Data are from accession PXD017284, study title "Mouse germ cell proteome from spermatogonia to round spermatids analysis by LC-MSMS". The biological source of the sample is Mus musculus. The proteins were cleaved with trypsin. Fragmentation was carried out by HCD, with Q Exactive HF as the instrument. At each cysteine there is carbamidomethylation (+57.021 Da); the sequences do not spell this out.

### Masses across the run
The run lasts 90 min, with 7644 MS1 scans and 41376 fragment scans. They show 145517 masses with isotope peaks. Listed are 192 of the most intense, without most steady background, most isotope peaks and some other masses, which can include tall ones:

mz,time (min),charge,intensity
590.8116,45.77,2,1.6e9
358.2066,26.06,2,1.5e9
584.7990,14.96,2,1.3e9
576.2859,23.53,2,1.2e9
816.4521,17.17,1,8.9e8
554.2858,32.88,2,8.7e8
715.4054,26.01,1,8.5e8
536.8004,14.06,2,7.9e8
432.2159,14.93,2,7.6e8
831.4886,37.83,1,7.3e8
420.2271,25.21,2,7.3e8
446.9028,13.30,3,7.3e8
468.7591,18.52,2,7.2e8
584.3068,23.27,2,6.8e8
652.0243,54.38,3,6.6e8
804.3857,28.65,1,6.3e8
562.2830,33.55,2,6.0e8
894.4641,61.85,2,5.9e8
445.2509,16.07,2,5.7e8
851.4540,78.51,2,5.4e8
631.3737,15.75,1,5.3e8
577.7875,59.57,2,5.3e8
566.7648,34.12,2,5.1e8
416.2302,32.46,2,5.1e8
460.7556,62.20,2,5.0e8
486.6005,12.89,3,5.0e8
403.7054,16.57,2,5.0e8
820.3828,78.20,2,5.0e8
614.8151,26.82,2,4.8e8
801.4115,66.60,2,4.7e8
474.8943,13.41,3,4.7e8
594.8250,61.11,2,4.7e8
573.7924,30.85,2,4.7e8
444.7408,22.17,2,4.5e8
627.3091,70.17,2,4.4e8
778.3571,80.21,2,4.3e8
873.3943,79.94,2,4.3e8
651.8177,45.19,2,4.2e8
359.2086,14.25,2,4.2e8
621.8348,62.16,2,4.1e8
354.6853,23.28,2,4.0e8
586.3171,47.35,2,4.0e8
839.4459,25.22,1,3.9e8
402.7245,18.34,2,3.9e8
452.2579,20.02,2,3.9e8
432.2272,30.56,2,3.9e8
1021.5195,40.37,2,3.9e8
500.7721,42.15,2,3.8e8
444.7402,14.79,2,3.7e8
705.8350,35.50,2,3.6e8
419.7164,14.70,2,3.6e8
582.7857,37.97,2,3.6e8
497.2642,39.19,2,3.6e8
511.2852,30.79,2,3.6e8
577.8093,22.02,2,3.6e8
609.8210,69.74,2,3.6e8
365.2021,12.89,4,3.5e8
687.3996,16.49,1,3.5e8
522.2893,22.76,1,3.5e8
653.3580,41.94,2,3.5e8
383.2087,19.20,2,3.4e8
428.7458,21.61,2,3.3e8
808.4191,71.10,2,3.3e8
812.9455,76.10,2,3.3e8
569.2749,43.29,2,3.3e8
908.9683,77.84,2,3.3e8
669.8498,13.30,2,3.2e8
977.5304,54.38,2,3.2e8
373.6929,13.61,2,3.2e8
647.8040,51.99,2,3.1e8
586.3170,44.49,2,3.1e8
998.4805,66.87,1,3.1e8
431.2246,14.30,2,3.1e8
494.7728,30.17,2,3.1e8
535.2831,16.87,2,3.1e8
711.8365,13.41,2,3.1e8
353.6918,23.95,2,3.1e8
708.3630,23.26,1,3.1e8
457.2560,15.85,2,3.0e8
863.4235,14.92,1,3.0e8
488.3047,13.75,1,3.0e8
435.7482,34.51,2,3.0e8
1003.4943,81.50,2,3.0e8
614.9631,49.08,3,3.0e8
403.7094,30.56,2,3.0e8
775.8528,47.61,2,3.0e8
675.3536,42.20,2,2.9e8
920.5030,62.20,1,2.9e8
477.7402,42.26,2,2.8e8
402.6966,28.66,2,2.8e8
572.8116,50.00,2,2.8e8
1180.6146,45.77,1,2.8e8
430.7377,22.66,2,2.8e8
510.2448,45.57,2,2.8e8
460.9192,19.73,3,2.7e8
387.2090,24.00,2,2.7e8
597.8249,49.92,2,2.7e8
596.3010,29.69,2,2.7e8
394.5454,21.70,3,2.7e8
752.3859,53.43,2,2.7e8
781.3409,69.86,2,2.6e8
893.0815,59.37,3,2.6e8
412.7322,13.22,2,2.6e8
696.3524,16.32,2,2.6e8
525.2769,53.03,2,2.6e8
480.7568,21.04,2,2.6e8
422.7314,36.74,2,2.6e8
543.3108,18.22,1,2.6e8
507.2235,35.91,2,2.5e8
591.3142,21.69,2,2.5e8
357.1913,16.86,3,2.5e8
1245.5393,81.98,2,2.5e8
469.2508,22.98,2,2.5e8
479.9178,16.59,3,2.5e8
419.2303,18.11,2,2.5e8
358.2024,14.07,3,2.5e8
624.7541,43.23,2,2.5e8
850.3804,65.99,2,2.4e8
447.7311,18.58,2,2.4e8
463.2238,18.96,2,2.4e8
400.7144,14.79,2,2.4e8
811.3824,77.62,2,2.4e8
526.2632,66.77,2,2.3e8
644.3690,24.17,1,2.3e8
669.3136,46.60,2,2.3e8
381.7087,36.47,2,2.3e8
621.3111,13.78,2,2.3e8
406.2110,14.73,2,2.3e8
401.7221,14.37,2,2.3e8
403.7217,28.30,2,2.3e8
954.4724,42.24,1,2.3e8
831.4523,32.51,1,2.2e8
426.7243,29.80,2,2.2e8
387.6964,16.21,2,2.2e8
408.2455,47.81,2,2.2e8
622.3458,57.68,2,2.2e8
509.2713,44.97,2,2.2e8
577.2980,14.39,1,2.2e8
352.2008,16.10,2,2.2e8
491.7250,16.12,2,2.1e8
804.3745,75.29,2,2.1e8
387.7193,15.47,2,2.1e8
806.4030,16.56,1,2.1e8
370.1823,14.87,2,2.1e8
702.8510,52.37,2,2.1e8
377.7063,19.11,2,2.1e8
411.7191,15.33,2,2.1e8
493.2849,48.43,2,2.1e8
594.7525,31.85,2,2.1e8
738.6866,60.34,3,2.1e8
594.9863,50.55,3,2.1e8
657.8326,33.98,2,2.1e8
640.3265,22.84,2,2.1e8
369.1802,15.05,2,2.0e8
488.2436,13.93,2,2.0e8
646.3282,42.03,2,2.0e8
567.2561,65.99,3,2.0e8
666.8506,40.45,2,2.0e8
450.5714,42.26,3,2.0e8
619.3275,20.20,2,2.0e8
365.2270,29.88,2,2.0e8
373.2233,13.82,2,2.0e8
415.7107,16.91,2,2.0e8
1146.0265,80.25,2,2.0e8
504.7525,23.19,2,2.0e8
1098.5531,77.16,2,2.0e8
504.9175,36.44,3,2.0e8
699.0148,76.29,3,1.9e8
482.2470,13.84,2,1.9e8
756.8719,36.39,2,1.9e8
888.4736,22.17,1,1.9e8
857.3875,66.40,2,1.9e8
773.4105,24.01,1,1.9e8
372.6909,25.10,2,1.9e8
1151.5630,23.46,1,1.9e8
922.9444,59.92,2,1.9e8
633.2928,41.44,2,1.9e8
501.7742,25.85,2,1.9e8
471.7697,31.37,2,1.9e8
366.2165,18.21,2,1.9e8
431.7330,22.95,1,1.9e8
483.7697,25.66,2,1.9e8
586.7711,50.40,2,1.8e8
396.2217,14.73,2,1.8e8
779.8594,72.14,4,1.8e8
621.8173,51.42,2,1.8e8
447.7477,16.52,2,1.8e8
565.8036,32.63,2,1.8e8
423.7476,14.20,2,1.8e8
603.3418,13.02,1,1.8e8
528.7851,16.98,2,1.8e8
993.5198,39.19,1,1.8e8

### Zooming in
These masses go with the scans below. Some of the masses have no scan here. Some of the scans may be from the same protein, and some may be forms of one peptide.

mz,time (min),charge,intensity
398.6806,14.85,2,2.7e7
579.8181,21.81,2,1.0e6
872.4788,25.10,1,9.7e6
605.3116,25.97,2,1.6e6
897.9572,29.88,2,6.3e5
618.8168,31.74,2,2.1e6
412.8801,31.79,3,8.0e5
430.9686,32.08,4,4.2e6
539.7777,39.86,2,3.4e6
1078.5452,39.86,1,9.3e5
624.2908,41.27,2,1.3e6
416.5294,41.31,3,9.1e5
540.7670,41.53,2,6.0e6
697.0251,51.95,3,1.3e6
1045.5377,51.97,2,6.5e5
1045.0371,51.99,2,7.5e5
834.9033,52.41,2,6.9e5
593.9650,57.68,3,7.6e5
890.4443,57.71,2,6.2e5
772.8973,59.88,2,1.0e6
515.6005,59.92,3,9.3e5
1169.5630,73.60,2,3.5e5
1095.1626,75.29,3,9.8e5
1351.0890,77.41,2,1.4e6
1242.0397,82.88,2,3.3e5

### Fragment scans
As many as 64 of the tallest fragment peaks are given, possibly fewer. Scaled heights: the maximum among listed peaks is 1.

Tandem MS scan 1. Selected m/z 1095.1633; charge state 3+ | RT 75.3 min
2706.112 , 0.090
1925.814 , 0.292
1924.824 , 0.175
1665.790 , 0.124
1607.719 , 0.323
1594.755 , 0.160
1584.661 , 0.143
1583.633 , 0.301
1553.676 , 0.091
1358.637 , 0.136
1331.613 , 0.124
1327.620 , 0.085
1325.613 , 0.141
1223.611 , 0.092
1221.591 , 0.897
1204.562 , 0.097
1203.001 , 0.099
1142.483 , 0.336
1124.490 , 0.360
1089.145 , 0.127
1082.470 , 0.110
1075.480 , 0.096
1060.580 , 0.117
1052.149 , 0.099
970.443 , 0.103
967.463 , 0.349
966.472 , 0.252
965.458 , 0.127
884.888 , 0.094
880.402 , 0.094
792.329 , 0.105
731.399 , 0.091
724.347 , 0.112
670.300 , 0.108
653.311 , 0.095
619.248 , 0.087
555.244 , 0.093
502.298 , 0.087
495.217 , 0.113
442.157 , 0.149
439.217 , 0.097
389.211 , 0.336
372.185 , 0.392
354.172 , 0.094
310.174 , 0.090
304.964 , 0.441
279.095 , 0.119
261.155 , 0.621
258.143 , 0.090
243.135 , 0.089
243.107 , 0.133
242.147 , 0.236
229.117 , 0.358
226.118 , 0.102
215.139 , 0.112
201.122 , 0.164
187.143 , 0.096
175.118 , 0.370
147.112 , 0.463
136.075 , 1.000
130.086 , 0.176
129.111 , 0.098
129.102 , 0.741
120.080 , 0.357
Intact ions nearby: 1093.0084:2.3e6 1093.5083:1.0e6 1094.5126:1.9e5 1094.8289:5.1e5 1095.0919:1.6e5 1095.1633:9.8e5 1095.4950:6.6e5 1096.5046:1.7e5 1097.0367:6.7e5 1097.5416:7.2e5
Top hit: EPVTRDEAEDYYDVIEHPMDFQTIQNK isolated at M+1 [90%]
Fragment annotation: 120.080 is imm. F | 129.102 is y1-H2O+ | 129.111 is imm. R | 130.086 is y1-NH3+ | 136.075 is imm. Y | 147.112 is y1+ | 187.143 is int. TI-CO | 201.122 is int. VT | 215.139 is int. TI | 242.147 is int. IQ | 243.107 is int. QN | 243.135 is y4-NH3++ | 261.155 is y2+ | 279.095 is int. DY | 372.185 is y3-NH3+ | 389.211 is y3+ | 442.157 is int. DYY | 502.298 is y4+ | 619.248 is int. PMDFQ | 731.399 is y6+ | 792.329 is b13++ | 880.402 is b8-H2O+ | 1089.145 is precursor-NH3+++ | 1124.490 is b10-H2O+ | 1142.483 is b10+ | 1203.001 is b20++ | 1204.562 is y10-NH3+ | 1221.591 is y10+ | 1358.637 is y11+ | 1583.633 is b13+ | 1924.824 is b16+ | 1925.814 is b16+ isotope

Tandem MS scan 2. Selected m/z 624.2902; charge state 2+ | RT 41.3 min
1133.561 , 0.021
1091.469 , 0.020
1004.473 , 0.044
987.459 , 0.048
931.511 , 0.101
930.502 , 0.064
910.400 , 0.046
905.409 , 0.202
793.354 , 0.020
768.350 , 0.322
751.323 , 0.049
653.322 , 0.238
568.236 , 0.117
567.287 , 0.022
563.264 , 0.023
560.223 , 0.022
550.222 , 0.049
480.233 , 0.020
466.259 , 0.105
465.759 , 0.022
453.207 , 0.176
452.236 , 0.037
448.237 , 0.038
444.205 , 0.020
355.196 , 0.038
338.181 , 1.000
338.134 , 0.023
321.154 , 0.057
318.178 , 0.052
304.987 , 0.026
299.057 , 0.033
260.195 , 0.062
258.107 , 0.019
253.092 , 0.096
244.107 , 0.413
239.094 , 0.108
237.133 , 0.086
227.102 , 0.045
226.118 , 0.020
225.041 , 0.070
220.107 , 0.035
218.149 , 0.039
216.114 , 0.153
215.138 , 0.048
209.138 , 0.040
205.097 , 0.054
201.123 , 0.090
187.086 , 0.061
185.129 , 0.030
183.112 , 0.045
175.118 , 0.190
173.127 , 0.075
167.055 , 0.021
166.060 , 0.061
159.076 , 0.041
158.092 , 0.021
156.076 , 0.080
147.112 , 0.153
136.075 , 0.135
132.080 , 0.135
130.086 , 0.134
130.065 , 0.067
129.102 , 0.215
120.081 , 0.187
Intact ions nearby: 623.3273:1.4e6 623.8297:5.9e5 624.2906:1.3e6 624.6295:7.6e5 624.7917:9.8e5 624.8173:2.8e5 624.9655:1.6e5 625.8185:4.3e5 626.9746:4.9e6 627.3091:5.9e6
Top hit: GWVHN[Deamidated]SIDYR [99%]
Fragment annotation: 136.075 is imm. Y | 158.092 is y1-NH3+ | 173.127 is int. SI-CO | 175.118 is y1+ | 183.112 is int. SI-H2O | 201.123 is int. SI | 209.138 is int. VH-CO | 216.114 is a2+ | 237.133 is int. VH | 244.107 is b2+ | 253.092 is int. HN[Deamidated] | 321.154 is y2-NH3+ | 338.181 is y2+ | 444.205 is y7-H2O++ | 452.236 is a4+ | 453.207 is y3+ | 480.233 is b4+ | 653.322 is y5+ | 751.323 is y6-NH3+ | 768.350 is y6+ | 905.409 is y7+ | 910.400 is b8+ | 1004.473 is y8+

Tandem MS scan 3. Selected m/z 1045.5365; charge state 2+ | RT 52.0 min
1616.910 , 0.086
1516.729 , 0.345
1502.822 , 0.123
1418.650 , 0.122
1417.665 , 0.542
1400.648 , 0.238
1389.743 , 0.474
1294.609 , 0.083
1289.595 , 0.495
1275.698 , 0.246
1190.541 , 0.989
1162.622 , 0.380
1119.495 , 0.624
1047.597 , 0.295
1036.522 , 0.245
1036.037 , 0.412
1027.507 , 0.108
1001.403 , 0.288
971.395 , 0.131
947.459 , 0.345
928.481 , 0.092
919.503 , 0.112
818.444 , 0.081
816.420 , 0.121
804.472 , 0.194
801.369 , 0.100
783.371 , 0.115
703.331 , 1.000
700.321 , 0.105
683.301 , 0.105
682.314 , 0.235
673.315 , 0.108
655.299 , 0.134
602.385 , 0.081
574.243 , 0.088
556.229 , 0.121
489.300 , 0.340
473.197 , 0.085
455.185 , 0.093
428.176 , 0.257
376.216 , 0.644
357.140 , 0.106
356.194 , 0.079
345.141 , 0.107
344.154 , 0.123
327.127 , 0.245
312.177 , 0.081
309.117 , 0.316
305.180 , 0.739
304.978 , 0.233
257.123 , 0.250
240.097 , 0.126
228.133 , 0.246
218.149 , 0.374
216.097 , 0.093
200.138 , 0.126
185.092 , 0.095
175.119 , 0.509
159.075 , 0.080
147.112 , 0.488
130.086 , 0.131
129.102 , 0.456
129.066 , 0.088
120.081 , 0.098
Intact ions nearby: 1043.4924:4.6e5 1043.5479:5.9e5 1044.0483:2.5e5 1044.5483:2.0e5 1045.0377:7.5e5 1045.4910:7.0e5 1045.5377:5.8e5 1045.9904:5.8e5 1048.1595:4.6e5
Top hit: ESQQNLNIDKDTTLLASAK isolated at M+1 [99%]
Fragment annotation: 129.102 is y1-H2O+ | 130.086 is y1-NH3+ | 147.112 is y1+ | 159.075 is int. AS | 200.138 is y2-H2O+ | 216.097 is int. SQ | 218.149 is y2+ | 228.133 is int. NL | 257.123 is int. QQ | 305.180 is y3+ | 327.127 is b3-H2O+ | 344.154 is int. SQQ | 345.141 is b3+ | 376.216 is y4+ | 455.185 is b4-H2O+ | 473.197 is b4+ | 489.300 is y5+ | 602.385 is y6+ | 682.314 is b6-H2O+ | 683.301 is b6-NH3+ | 700.321 is b6+ | 804.472 is y8+ | 919.503 is y9+ | 928.481 is y17-NH3++ | 1036.037 is precursor-H2O++ | 1036.522 is precursor-NH3++ | 1047.597 is y10+ | 1162.622 is y11+ | 1275.698 is y12+ | 1389.743 is y13+ | 1502.822 is y14+

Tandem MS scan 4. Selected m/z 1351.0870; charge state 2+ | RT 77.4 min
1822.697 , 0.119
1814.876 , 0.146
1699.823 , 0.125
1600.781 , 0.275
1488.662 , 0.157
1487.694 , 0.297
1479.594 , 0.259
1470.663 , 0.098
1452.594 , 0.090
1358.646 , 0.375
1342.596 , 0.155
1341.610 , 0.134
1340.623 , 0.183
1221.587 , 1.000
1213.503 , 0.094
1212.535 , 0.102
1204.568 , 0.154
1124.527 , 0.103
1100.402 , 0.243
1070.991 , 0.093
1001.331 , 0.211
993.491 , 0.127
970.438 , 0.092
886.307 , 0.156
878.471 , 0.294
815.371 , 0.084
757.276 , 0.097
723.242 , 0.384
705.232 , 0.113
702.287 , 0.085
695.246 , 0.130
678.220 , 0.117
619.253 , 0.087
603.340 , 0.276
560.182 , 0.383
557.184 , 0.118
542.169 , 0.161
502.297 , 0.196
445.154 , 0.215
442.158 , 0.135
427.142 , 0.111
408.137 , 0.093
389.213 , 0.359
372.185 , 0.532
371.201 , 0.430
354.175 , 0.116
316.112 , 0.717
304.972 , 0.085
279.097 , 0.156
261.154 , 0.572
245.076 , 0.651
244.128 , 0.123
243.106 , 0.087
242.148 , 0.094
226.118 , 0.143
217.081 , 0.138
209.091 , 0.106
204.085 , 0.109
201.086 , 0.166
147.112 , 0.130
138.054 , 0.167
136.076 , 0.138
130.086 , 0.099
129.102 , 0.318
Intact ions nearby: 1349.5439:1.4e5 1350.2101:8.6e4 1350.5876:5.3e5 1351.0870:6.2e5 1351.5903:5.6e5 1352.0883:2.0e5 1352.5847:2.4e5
Top hit: DEAEDYYDVIEHPMDFQTIQNK isolated at M+1 [99%]
Fragment annotation: 129.102 is y1-H2O+ | 130.086 is y1-NH3+ | 136.076 is imm. Y | 147.112 is y1+ | 201.086 is int. EA | 217.081 is a2+ | 242.148 is int. IQ | 243.106 is int. QN | 244.128 is y2-NH3+ | 245.076 is b2+ | 261.154 is y2+ | 279.097 is int. DY | 316.112 is b3+ | 371.201 is y3-H2O+ | 372.185 is y3-NH3+ | 389.213 is y3+ | 408.137 is int. EDY | 427.142 is b4-H2O+ | 442.158 is int. DYY | 445.154 is b4+ | 502.297 is y4+ | 542.169 is b5-H2O+ | 557.184 is int. DYYD | 560.182 is b5+ | 603.340 is y5+ | 619.253 is int. PMDFQ | 695.246 is a6+ | 705.232 is b6-H2O+ | 723.242 is b6+ | 878.471 is y7+ | 886.307 is b7+ | 993.491 is y8+ | 1001.331 is b8+ | 1070.991 is y17++ | 1100.402 is b9+ | 1124.527 is y9+ | 1204.568 is y10-NH3+ | 1221.587 is y10+ | 1340.623 is y11-H2O+ | 1358.646 is y11+ | 1470.663 is y12-NH3+ | 1479.594 is b12+ | 1487.694 is y12+ | 1600.781 is y13+ | 1699.823 is y14+ | 1814.876 is y15+ | 1822.697 is b15+

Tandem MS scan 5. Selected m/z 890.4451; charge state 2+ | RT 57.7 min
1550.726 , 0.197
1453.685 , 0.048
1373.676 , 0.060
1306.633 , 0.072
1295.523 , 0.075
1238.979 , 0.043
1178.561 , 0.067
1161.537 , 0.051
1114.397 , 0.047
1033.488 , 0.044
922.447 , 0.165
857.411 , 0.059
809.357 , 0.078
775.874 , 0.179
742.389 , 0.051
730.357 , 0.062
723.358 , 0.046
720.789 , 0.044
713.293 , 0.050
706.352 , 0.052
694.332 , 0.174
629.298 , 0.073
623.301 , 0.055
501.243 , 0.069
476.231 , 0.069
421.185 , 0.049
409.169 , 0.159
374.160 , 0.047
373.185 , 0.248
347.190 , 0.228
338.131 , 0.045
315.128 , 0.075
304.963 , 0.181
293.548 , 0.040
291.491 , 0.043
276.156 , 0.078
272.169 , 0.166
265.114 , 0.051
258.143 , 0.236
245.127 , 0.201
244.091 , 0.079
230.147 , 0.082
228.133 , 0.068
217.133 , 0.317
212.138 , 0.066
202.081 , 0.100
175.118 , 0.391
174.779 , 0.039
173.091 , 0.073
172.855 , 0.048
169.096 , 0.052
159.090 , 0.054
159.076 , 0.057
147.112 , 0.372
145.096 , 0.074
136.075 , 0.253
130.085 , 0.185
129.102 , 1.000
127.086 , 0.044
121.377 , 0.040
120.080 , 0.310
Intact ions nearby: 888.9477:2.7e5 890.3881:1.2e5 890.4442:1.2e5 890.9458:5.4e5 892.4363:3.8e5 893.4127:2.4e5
Top hit: TKPFQQQLDAFEAEK [99%]
Fragment annotation: 120.080 is imm. F | 129.102 is y1-H2O+ | 130.085 is y1-NH3+ | 147.112 is y1+ | 212.138 is b2-H2O+ | 230.147 is b2+ | 258.143 is y2-H2O+ | 276.156 is y2+ | 347.190 is y3+ | 373.185 is int. PFQ | 476.231 is y4+ | 501.243 is int. PFQQ | 623.301 is y5+ | 629.298 is int. PFQQQ | 694.332 is y6+ | 775.874 is y13++ | 809.357 is y7+ | 922.447 is y8+ | 1033.488 is y9-NH3+ | 1161.537 is y10-NH3+ | 1178.561 is y10+ | 1306.633 is y11+ | 1453.685 is y12+ | 1550.726 is y13+

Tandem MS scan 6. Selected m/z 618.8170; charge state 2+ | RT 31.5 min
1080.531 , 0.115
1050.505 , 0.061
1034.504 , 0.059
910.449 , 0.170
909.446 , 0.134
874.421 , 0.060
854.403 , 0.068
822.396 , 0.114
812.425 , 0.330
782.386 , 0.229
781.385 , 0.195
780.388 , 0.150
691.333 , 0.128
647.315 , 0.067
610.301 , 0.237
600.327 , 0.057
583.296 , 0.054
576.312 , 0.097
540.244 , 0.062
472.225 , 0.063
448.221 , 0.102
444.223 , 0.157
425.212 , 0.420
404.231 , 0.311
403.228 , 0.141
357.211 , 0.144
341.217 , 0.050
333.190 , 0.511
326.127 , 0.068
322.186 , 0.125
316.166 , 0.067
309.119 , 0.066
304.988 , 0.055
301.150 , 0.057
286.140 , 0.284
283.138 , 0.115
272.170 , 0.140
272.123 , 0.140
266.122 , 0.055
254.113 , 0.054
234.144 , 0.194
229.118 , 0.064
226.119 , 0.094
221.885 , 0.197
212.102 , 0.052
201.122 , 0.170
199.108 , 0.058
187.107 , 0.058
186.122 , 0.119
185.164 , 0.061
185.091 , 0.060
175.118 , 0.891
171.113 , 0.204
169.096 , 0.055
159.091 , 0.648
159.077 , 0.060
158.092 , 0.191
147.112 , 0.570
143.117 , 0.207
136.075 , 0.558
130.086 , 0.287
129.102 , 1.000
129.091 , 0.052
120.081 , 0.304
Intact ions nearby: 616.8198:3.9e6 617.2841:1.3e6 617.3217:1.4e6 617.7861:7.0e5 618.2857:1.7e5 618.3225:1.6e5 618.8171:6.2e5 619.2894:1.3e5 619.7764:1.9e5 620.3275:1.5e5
Top hit: RANILEDSYR [99%]
Fragment annotation: 136.075 is imm. Y | 158.092 is y1-NH3+ | 175.118 is y1+ | 341.217 is int. NIL | 425.212 is y3+ | 540.244 is y4+ | 610.301 is precursor-NH3++ | 812.425 is b7+ | 1080.531 is y9+

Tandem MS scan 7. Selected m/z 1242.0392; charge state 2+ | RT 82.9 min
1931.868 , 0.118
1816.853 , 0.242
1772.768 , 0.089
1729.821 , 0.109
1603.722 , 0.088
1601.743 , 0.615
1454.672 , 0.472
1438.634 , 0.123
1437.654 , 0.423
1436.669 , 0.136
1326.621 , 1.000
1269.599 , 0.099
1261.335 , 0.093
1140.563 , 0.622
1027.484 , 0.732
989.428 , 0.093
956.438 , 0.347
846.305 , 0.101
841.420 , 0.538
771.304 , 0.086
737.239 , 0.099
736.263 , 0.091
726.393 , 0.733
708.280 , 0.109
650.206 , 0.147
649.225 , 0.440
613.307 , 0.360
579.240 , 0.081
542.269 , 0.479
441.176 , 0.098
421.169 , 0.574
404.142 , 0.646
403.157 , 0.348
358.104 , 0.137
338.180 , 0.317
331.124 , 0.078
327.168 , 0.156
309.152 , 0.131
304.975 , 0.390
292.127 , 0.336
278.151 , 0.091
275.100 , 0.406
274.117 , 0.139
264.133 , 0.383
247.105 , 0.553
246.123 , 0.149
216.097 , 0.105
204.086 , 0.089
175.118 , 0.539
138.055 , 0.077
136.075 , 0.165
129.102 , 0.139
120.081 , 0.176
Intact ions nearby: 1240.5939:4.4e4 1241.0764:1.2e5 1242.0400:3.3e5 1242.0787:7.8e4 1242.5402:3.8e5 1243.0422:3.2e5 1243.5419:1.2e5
Top hit: QYEMDSQFQGELADDLAGFYR [99%]
Fragment annotation: 120.081 is imm. F | 136.075 is imm. Y | 175.118 is y1+ | 216.097 is int. SQ | 264.133 is a2+ | 274.117 is b2-H2O+ | 275.100 is b2-NH3+ | 292.127 is b2+ | 331.124 is int. DSQ | 338.180 is y2+ | 403.157 is b3-H2O+ | 404.142 is b3-NH3+ | 421.169 is b3+ | 542.269 is y4+ | 613.307 is y5+ | 649.225 is b5-H2O+ | 650.206 is b5-NH3+ | 726.393 is y6+ | 736.263 is b6-H2O+ | 737.239 is b6-NH3+ | 841.420 is y7+ | 956.438 is y8+ | 1027.484 is y9+ | 1140.563 is y10+ | 1269.599 is y11+ | 1326.621 is y12+ | 1436.669 is y13-H2O+ | 1437.654 is y13-NH3+ | 1454.672 is y13+ | 1601.743 is y14+ | 1729.821 is y15+ | 1816.853 is y16+ | 1931.868 is y17+

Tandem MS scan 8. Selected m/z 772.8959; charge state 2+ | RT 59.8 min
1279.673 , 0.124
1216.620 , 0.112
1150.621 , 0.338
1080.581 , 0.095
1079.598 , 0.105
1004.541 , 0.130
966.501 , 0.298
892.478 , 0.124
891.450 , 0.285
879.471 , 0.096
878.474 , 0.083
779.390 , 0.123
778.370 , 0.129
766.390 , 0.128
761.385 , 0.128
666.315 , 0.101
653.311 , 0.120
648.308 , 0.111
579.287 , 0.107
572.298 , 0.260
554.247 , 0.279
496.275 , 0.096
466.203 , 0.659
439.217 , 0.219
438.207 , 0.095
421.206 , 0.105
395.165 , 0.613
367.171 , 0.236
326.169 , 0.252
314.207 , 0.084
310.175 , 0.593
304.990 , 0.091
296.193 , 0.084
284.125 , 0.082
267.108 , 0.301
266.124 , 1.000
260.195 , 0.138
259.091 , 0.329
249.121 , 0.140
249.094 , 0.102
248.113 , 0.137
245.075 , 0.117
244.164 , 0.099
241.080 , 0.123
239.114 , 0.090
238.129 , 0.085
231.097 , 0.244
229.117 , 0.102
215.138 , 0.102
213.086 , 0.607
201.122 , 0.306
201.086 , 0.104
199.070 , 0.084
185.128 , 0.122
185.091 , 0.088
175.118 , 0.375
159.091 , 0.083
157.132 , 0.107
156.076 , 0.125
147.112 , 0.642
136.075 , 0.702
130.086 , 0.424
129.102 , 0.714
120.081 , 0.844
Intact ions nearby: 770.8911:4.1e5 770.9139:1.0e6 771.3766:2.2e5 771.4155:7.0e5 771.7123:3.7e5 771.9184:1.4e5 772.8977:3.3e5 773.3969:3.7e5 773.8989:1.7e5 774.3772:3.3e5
Top hit: AGHEALSIIVDEYK [99%]
Fragment annotation: 129.102 is y1-H2O+ | 130.086 is y1-NH3+ | 136.075 is imm. Y | 147.112 is y1+ | 157.132 is int. AL-CO | 185.128 is int. AL | 201.086 is int. EA | 201.122 is int. LS | 238.129 is a3+ | 239.114 is int. HE-CO | 245.075 is int. DE | 248.113 is b3-H2O+ | 266.124 is b3+ | 267.108 is int. HE | 296.193 is int. LSI-H2O | 310.175 is y2+ | 314.207 is int. LSI | 367.171 is a4+ | 395.165 is b4+ | 421.206 is y3-H2O+ | 438.207 is a5+ | 439.217 is y3+ | 466.203 is b5+ | 496.275 is b10++ | 554.247 is y4+ | 579.287 is b6+ | 648.308 is b7-H2O+ | 653.311 is y5+ | 666.315 is b7+ | 761.385 is b8-H2O+ | 766.390 is y6+ | 779.390 is b8+ | 879.471 is y7+ | 892.478 is b9+ | 966.501 is y8+ | 1079.598 is y9+ | 1150.621 is y10+ | 1279.673 is y11+

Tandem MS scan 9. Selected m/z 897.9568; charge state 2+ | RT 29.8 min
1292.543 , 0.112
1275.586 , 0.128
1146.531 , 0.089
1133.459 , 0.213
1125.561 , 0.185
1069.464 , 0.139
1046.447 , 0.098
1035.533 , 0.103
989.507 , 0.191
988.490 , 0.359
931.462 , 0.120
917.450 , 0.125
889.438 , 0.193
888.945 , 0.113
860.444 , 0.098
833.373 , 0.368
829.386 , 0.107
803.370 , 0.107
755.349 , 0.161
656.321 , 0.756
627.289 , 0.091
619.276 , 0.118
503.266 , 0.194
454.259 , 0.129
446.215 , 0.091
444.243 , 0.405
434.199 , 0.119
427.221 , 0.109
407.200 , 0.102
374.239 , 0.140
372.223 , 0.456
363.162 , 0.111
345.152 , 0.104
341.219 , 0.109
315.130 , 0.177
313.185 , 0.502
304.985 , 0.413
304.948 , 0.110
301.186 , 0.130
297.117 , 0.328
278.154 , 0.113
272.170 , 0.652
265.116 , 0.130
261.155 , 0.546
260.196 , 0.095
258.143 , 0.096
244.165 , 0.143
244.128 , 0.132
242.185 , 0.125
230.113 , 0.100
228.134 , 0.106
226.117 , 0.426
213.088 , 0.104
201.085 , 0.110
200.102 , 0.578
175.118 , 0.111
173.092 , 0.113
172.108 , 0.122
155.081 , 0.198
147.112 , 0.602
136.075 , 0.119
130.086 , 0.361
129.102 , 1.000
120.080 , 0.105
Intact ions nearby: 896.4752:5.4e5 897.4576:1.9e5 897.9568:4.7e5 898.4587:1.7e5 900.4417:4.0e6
Top hit: QALLNEHGATQEQLNK isolated at M+1 [99%]
Fragment annotation: 129.102 is y1-H2O+ | 130.086 is y1-NH3+ | 147.112 is y1+ | 172.108 is a2+ | 200.102 is b2+ | 230.113 is int. GAT | 244.128 is y2-NH3+ | 261.155 is y2+ | 313.185 is b3+ | 341.219 is int. LLN | 374.239 is y3+ | 860.444 is y7+ | 888.945 is precursor-NH3++ | 917.450 is b9-NH3+ | 1125.561 is y10+ | 1275.586 is b12-NH3+

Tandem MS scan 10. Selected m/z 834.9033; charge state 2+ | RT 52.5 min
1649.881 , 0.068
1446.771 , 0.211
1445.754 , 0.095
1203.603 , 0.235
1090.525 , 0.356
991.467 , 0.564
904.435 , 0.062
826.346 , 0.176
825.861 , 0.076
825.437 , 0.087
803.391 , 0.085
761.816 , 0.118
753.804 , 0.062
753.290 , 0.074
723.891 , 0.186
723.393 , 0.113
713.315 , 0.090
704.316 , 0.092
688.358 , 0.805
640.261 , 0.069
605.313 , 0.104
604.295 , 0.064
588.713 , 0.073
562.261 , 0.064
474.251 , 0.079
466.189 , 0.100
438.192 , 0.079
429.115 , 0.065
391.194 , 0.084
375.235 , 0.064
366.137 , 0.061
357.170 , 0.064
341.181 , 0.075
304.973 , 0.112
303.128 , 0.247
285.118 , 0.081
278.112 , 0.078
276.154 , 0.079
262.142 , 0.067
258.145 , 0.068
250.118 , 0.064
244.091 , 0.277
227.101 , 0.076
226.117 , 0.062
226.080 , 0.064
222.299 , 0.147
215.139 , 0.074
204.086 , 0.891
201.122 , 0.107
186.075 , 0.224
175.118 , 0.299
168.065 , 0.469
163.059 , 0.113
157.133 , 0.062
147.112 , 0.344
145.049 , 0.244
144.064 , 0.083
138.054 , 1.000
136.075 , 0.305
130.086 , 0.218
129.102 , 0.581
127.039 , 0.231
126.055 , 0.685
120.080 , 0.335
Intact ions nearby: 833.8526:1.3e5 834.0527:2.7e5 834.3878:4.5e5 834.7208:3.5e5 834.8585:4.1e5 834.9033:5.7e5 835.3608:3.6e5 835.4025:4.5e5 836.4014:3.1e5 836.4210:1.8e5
Top hit: TSNYLVSTDPTDLSR [99%]
Fragment annotation: 136.075 is imm. Y | 175.118 is y1+ | 285.118 is b3-H2O+ | 303.128 is b3+ | 375.235 is y3+ | 391.194 is int. NYL | 466.189 is b4+ | 688.358 is y6+ | 803.391 is y7+ | 904.435 is y8+ | 991.467 is y9+ | 1090.525 is y10+ | 1203.603 is y11+

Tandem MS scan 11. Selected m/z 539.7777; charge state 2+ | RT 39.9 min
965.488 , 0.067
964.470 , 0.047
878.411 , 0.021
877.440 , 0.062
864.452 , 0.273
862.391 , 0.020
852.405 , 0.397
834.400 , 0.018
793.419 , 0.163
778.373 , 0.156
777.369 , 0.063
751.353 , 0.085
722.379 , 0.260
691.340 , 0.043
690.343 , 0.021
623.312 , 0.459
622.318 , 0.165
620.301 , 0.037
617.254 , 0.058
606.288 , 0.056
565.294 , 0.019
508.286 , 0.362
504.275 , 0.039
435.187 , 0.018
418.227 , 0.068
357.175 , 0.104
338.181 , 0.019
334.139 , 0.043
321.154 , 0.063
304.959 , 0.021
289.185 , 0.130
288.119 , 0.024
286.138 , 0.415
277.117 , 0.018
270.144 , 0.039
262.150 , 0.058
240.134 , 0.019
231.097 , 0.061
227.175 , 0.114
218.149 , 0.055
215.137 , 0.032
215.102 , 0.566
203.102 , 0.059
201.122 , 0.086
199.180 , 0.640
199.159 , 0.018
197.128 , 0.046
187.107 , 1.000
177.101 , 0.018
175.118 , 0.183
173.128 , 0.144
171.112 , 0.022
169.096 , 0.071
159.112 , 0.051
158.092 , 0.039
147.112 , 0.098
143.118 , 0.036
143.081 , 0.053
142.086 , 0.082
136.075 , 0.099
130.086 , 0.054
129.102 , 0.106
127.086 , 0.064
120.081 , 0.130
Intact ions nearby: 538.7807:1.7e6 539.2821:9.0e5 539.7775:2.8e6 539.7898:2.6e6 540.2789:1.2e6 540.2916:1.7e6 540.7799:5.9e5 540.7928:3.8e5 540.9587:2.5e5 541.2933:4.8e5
Top hit: DVAAVN[Deamidated]GLYR [99%]
Fragment annotation: 136.075 is imm. Y | 143.081 is int. AA | 143.118 is int. VA-CO | 158.092 is y1-NH3+ | 171.112 is int. VA | 175.118 is y1+ | 187.107 is a2+ | 215.102 is b2+ | 286.138 is b3+ | 321.154 is y2-NH3+ | 338.181 is y2+ | 357.175 is b4+ | 508.286 is y4+ | 606.288 is y5-NH3+ | 623.312 is y5+ | 722.379 is y6+ | 793.419 is y7+ | 864.452 is y8+

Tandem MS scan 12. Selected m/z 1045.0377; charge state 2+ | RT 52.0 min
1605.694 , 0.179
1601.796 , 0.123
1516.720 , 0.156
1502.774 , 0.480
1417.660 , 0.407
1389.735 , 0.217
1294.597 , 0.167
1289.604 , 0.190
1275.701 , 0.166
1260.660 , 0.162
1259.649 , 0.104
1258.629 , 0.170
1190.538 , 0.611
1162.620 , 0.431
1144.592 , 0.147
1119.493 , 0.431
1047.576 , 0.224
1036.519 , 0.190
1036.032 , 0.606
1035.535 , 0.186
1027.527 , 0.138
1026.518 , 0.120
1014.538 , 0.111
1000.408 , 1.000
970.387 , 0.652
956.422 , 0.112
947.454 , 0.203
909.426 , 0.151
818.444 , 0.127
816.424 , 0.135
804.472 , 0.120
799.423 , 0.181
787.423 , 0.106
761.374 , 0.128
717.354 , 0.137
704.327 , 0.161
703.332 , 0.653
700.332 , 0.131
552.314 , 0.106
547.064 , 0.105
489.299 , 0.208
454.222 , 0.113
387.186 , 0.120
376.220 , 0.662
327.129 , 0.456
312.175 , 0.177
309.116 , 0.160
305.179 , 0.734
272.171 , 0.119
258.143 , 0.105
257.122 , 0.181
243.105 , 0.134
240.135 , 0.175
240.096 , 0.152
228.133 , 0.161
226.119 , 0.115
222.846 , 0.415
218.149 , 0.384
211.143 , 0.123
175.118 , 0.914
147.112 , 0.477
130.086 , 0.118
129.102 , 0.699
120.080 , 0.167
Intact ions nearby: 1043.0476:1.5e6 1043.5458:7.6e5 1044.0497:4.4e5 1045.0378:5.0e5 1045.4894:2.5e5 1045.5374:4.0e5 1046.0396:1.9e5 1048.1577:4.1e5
Top hit: ESQQNLNIDKDTTLLASAK [99%]
Fragment annotation: 129.102 is y1-H2O+ | 130.086 is y1-NH3+ | 147.112 is y1+ | 218.149 is y2+ | 305.179 is y3+ | 327.129 is b3-H2O+ | 376.220 is y4+ | 489.299 is y5+ | 700.332 is b6+ | 804.472 is y8+ | 909.426 is b8-H2O+ | 1036.032 is precursor-H2O++ | 1036.519 is precursor-NH3++ | 1047.576 is y10+ | 1144.592 is y11-H2O+ | 1162.620 is y11+ | 1275.701 is y12+ | 1389.735 is y13+

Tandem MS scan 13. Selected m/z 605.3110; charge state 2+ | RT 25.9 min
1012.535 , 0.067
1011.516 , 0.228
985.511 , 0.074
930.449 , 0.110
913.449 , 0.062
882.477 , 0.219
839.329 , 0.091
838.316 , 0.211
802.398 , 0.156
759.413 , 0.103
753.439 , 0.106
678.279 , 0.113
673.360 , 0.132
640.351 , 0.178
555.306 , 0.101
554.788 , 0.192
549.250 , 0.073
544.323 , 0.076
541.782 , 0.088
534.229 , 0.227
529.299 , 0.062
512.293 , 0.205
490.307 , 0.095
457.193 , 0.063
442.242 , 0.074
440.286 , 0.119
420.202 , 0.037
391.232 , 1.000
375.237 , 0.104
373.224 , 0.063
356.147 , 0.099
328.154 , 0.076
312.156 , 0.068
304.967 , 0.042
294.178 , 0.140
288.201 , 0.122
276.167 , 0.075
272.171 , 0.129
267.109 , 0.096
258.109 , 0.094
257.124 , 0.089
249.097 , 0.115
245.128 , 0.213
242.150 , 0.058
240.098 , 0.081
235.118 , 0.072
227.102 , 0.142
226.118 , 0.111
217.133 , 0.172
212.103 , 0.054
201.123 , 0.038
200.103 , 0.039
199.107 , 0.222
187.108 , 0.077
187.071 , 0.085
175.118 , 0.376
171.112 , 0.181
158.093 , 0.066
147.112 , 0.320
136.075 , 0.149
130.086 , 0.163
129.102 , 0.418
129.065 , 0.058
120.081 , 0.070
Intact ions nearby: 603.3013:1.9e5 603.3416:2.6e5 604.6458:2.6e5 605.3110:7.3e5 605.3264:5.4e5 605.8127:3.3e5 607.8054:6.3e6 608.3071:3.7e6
Top hit: TPEELQHSLR [99%]
Fragment annotation: 158.093 is y1-NH3+ | 171.112 is a2+ | 175.118 is y1+ | 199.107 is b2+ | 288.201 is y2+ | 328.154 is b3+ | 356.147 is int. PEE | 375.237 is y3+ | 457.193 is b4+ | 512.293 is y4+ | 554.788 is y9++ | 640.351 is y5+ | 753.439 is y6+ | 882.477 is y7+ | 1011.516 is y8+

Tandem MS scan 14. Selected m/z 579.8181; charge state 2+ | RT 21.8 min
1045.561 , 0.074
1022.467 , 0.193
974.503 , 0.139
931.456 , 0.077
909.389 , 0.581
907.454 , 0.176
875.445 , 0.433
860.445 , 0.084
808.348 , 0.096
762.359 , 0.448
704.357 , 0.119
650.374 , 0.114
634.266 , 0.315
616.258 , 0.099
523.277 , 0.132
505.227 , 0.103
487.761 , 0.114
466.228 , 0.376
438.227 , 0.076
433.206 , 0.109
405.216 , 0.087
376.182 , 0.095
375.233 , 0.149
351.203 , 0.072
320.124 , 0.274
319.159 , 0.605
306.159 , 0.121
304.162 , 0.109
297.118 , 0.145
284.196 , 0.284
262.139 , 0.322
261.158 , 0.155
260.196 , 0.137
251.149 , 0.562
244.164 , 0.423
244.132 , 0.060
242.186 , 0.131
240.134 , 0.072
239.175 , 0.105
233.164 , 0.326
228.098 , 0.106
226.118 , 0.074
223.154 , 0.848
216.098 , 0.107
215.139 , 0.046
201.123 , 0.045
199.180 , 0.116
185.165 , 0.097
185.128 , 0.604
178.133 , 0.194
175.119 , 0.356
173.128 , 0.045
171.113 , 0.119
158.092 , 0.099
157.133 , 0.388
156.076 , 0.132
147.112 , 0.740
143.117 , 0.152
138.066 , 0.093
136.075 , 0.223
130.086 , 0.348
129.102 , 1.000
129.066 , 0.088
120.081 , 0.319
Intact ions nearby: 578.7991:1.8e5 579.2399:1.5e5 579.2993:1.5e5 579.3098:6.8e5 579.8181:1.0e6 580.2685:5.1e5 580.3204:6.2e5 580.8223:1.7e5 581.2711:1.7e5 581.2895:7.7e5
Top hit: LAVLKEENDK [99%]
Fragment annotation: 129.102 is y1-H2O+ | 130.086 is y1-NH3+ | 147.112 is y1+ | 157.133 is a2+ | 185.128 is b2+ | 244.132 is y2-H2O+ | 262.139 is y2+ | 284.196 is b3+ | 376.182 is y3+ | 438.227 is y7++ | 487.761 is y8++ | 505.227 is y4+ | 523.277 is y9++ | 616.258 is y5-H2O+ | 634.266 is y5+ | 762.359 is y6+ | 875.445 is y7+ | 974.503 is y8+ | 1045.561 is y9+

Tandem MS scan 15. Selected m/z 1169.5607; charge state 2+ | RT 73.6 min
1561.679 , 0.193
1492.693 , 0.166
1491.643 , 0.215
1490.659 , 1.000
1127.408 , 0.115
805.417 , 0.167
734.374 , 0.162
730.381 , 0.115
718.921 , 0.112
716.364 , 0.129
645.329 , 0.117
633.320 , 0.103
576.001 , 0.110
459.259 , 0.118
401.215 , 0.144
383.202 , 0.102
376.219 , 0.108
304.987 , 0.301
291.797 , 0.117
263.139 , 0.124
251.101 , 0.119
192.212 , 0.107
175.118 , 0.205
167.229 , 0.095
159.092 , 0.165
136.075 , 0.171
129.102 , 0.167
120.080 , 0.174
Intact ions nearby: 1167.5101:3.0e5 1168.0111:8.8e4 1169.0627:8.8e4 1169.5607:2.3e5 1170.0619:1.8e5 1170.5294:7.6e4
Top hit: VYLTWLAPSEEDQATQETQK isolated at M+1 [90%]
Fragment annotation: 129.102 is y1-H2O+ | 136.075 is imm. Y | 159.092 is imm. W | 263.139 is b2+ | 376.219 is b3+ | 401.215 is int. LTW | 459.259 is b4-H2O+ | 633.320 is y5+ | 645.329 is b5-H2O+ | 716.364 is y6-H2O+ | 734.374 is y6+ | 805.417 is y7+ | 1490.659 is y13+ | 1561.679 is y14+

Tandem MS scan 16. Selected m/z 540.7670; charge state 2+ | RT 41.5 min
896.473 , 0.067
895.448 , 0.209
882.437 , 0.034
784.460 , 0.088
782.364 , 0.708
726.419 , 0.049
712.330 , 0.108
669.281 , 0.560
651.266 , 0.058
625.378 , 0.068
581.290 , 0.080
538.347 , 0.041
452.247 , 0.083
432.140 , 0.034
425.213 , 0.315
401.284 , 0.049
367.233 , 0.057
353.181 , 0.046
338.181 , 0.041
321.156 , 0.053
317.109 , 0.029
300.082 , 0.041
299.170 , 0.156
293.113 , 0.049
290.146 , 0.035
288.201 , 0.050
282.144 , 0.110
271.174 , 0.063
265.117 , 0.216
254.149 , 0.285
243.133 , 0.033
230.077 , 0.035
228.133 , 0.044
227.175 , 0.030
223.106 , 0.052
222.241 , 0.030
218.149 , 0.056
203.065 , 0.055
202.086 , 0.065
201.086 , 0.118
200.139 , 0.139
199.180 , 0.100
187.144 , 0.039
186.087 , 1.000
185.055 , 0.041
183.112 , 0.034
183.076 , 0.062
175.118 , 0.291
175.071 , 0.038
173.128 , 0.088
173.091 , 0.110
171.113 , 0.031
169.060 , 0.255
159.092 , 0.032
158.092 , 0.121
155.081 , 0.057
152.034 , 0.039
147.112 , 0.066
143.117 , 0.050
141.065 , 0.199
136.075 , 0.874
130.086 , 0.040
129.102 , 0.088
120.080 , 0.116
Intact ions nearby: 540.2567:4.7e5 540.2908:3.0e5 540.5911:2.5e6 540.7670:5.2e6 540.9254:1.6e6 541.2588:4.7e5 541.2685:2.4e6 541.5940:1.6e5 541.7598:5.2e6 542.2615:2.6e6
Top hit: ANILEDSYR [99%]
Fragment annotation: 136.075 is imm. Y | 158.092 is a2+ | 169.060 is b2-NH3+ | 175.071 is int. DS-CO | 175.118 is y1+ | 185.055 is int. DS-H2O | 186.087 is b2+ | 199.180 is int. IL-CO | 200.139 is int. NI-CO | 203.065 is int. DS | 227.175 is int. IL | 228.133 is int. NI | 243.133 is int. LE | 271.174 is a3+ | 282.144 is b3-NH3+ | 299.170 is b3+ | 321.156 is y2-NH3+ | 338.181 is y2+ | 425.213 is y3+ | 651.266 is y5-H2O+ | 669.281 is y5+ | 782.364 is y6+ | 895.448 is y7+
Likely interfering peptide: EAVAMESFAK/2 at m/z 541.76, with 147.112 is y1+ | 201.086 is b2+ | 218.149 is y2+ | 452.247 is y4+ | 581.290 is y5+ | 712.330 is y6+ | 882.437 is y8+

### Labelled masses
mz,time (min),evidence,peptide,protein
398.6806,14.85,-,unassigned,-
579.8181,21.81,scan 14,LAVLKEENDK,Baz1b
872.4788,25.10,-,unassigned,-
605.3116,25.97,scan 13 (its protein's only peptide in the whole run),TPEELQHSLR,Hacl1 (rests on one peptide)
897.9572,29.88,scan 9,QALLNEHGATQEQLNK isolated at M+1,Hmmr
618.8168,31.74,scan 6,RANILEDSYR,Nedd4
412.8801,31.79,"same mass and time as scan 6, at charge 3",RANILEDSYR,Nedd4
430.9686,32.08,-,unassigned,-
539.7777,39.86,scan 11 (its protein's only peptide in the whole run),DVAAVN[Deamidated]GLYR,Emc10 (rests on one peptide)
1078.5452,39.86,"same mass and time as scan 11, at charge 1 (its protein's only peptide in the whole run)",DVAAVN[Deamidated]GLYR,Emc10 (rests on one peptide)
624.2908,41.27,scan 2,GWVHN[Deamidated]SIDYR,Baz1b
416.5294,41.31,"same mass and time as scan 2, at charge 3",GWVHN[Deamidated]SIDYR,Baz1b
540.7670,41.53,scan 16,ANILEDSYR,Nedd4
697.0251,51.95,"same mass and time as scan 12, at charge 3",ESQQNLNIDKDTTLLASAK,Hmmr
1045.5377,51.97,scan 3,ESQQNLNIDKDTTLLASAK isolated at M+1,Hmmr
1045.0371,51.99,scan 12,ESQQNLNIDKDTTLLASAK,Hmmr
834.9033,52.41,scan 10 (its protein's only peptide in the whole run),TSNYLVSTDPTDLSR,Tulp3 (rests on one peptide)
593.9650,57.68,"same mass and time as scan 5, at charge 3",TKPFQQQLDAFEAEK,Hmmr
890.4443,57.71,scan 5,TKPFQQQLDAFEAEK,Hmmr
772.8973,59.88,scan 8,AGHEALSIIVDEYK,Ccdc91
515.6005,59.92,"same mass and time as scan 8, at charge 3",AGHEALSIIVDEYK,Ccdc91
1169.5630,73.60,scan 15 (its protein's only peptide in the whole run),VYLTWLAPSEEDQATQETQK isolated at M+1,B3glct (rests on one peptide)
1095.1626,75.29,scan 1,EPVTRDEAEDYYDVIEHPMDFQTIQNK isolated at M+1,Baz1b
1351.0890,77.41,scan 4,DEAEDYYDVIEHPMDFQTIQNK isolated at M+1,Baz1b
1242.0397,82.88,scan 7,QYEMDSQFQGELADDLAGFYR,Anpep

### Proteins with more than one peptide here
- Scans 1, 2, 4 and 14: 4 peptides of Tyrosine-protein kinase BAZ1B (Baz1b, Q9Z277). These scans cover residues 782-791, 928-937 and 1362-1388 of its 1479 residues.
- Scans 3, 5, 9 and 12: 3 peptides of Hyaluronan mediated motility receptor (Hmmr, Q00547). These scans cover residues 49-67 and 674-704 of its 794 residues.
- Scans 6 and 16: 2 peptides of E3 ubiquitin-protein ligase NEDD4 (Nedd4, P46935). These scans cover residues 536-545 of its 887 residues.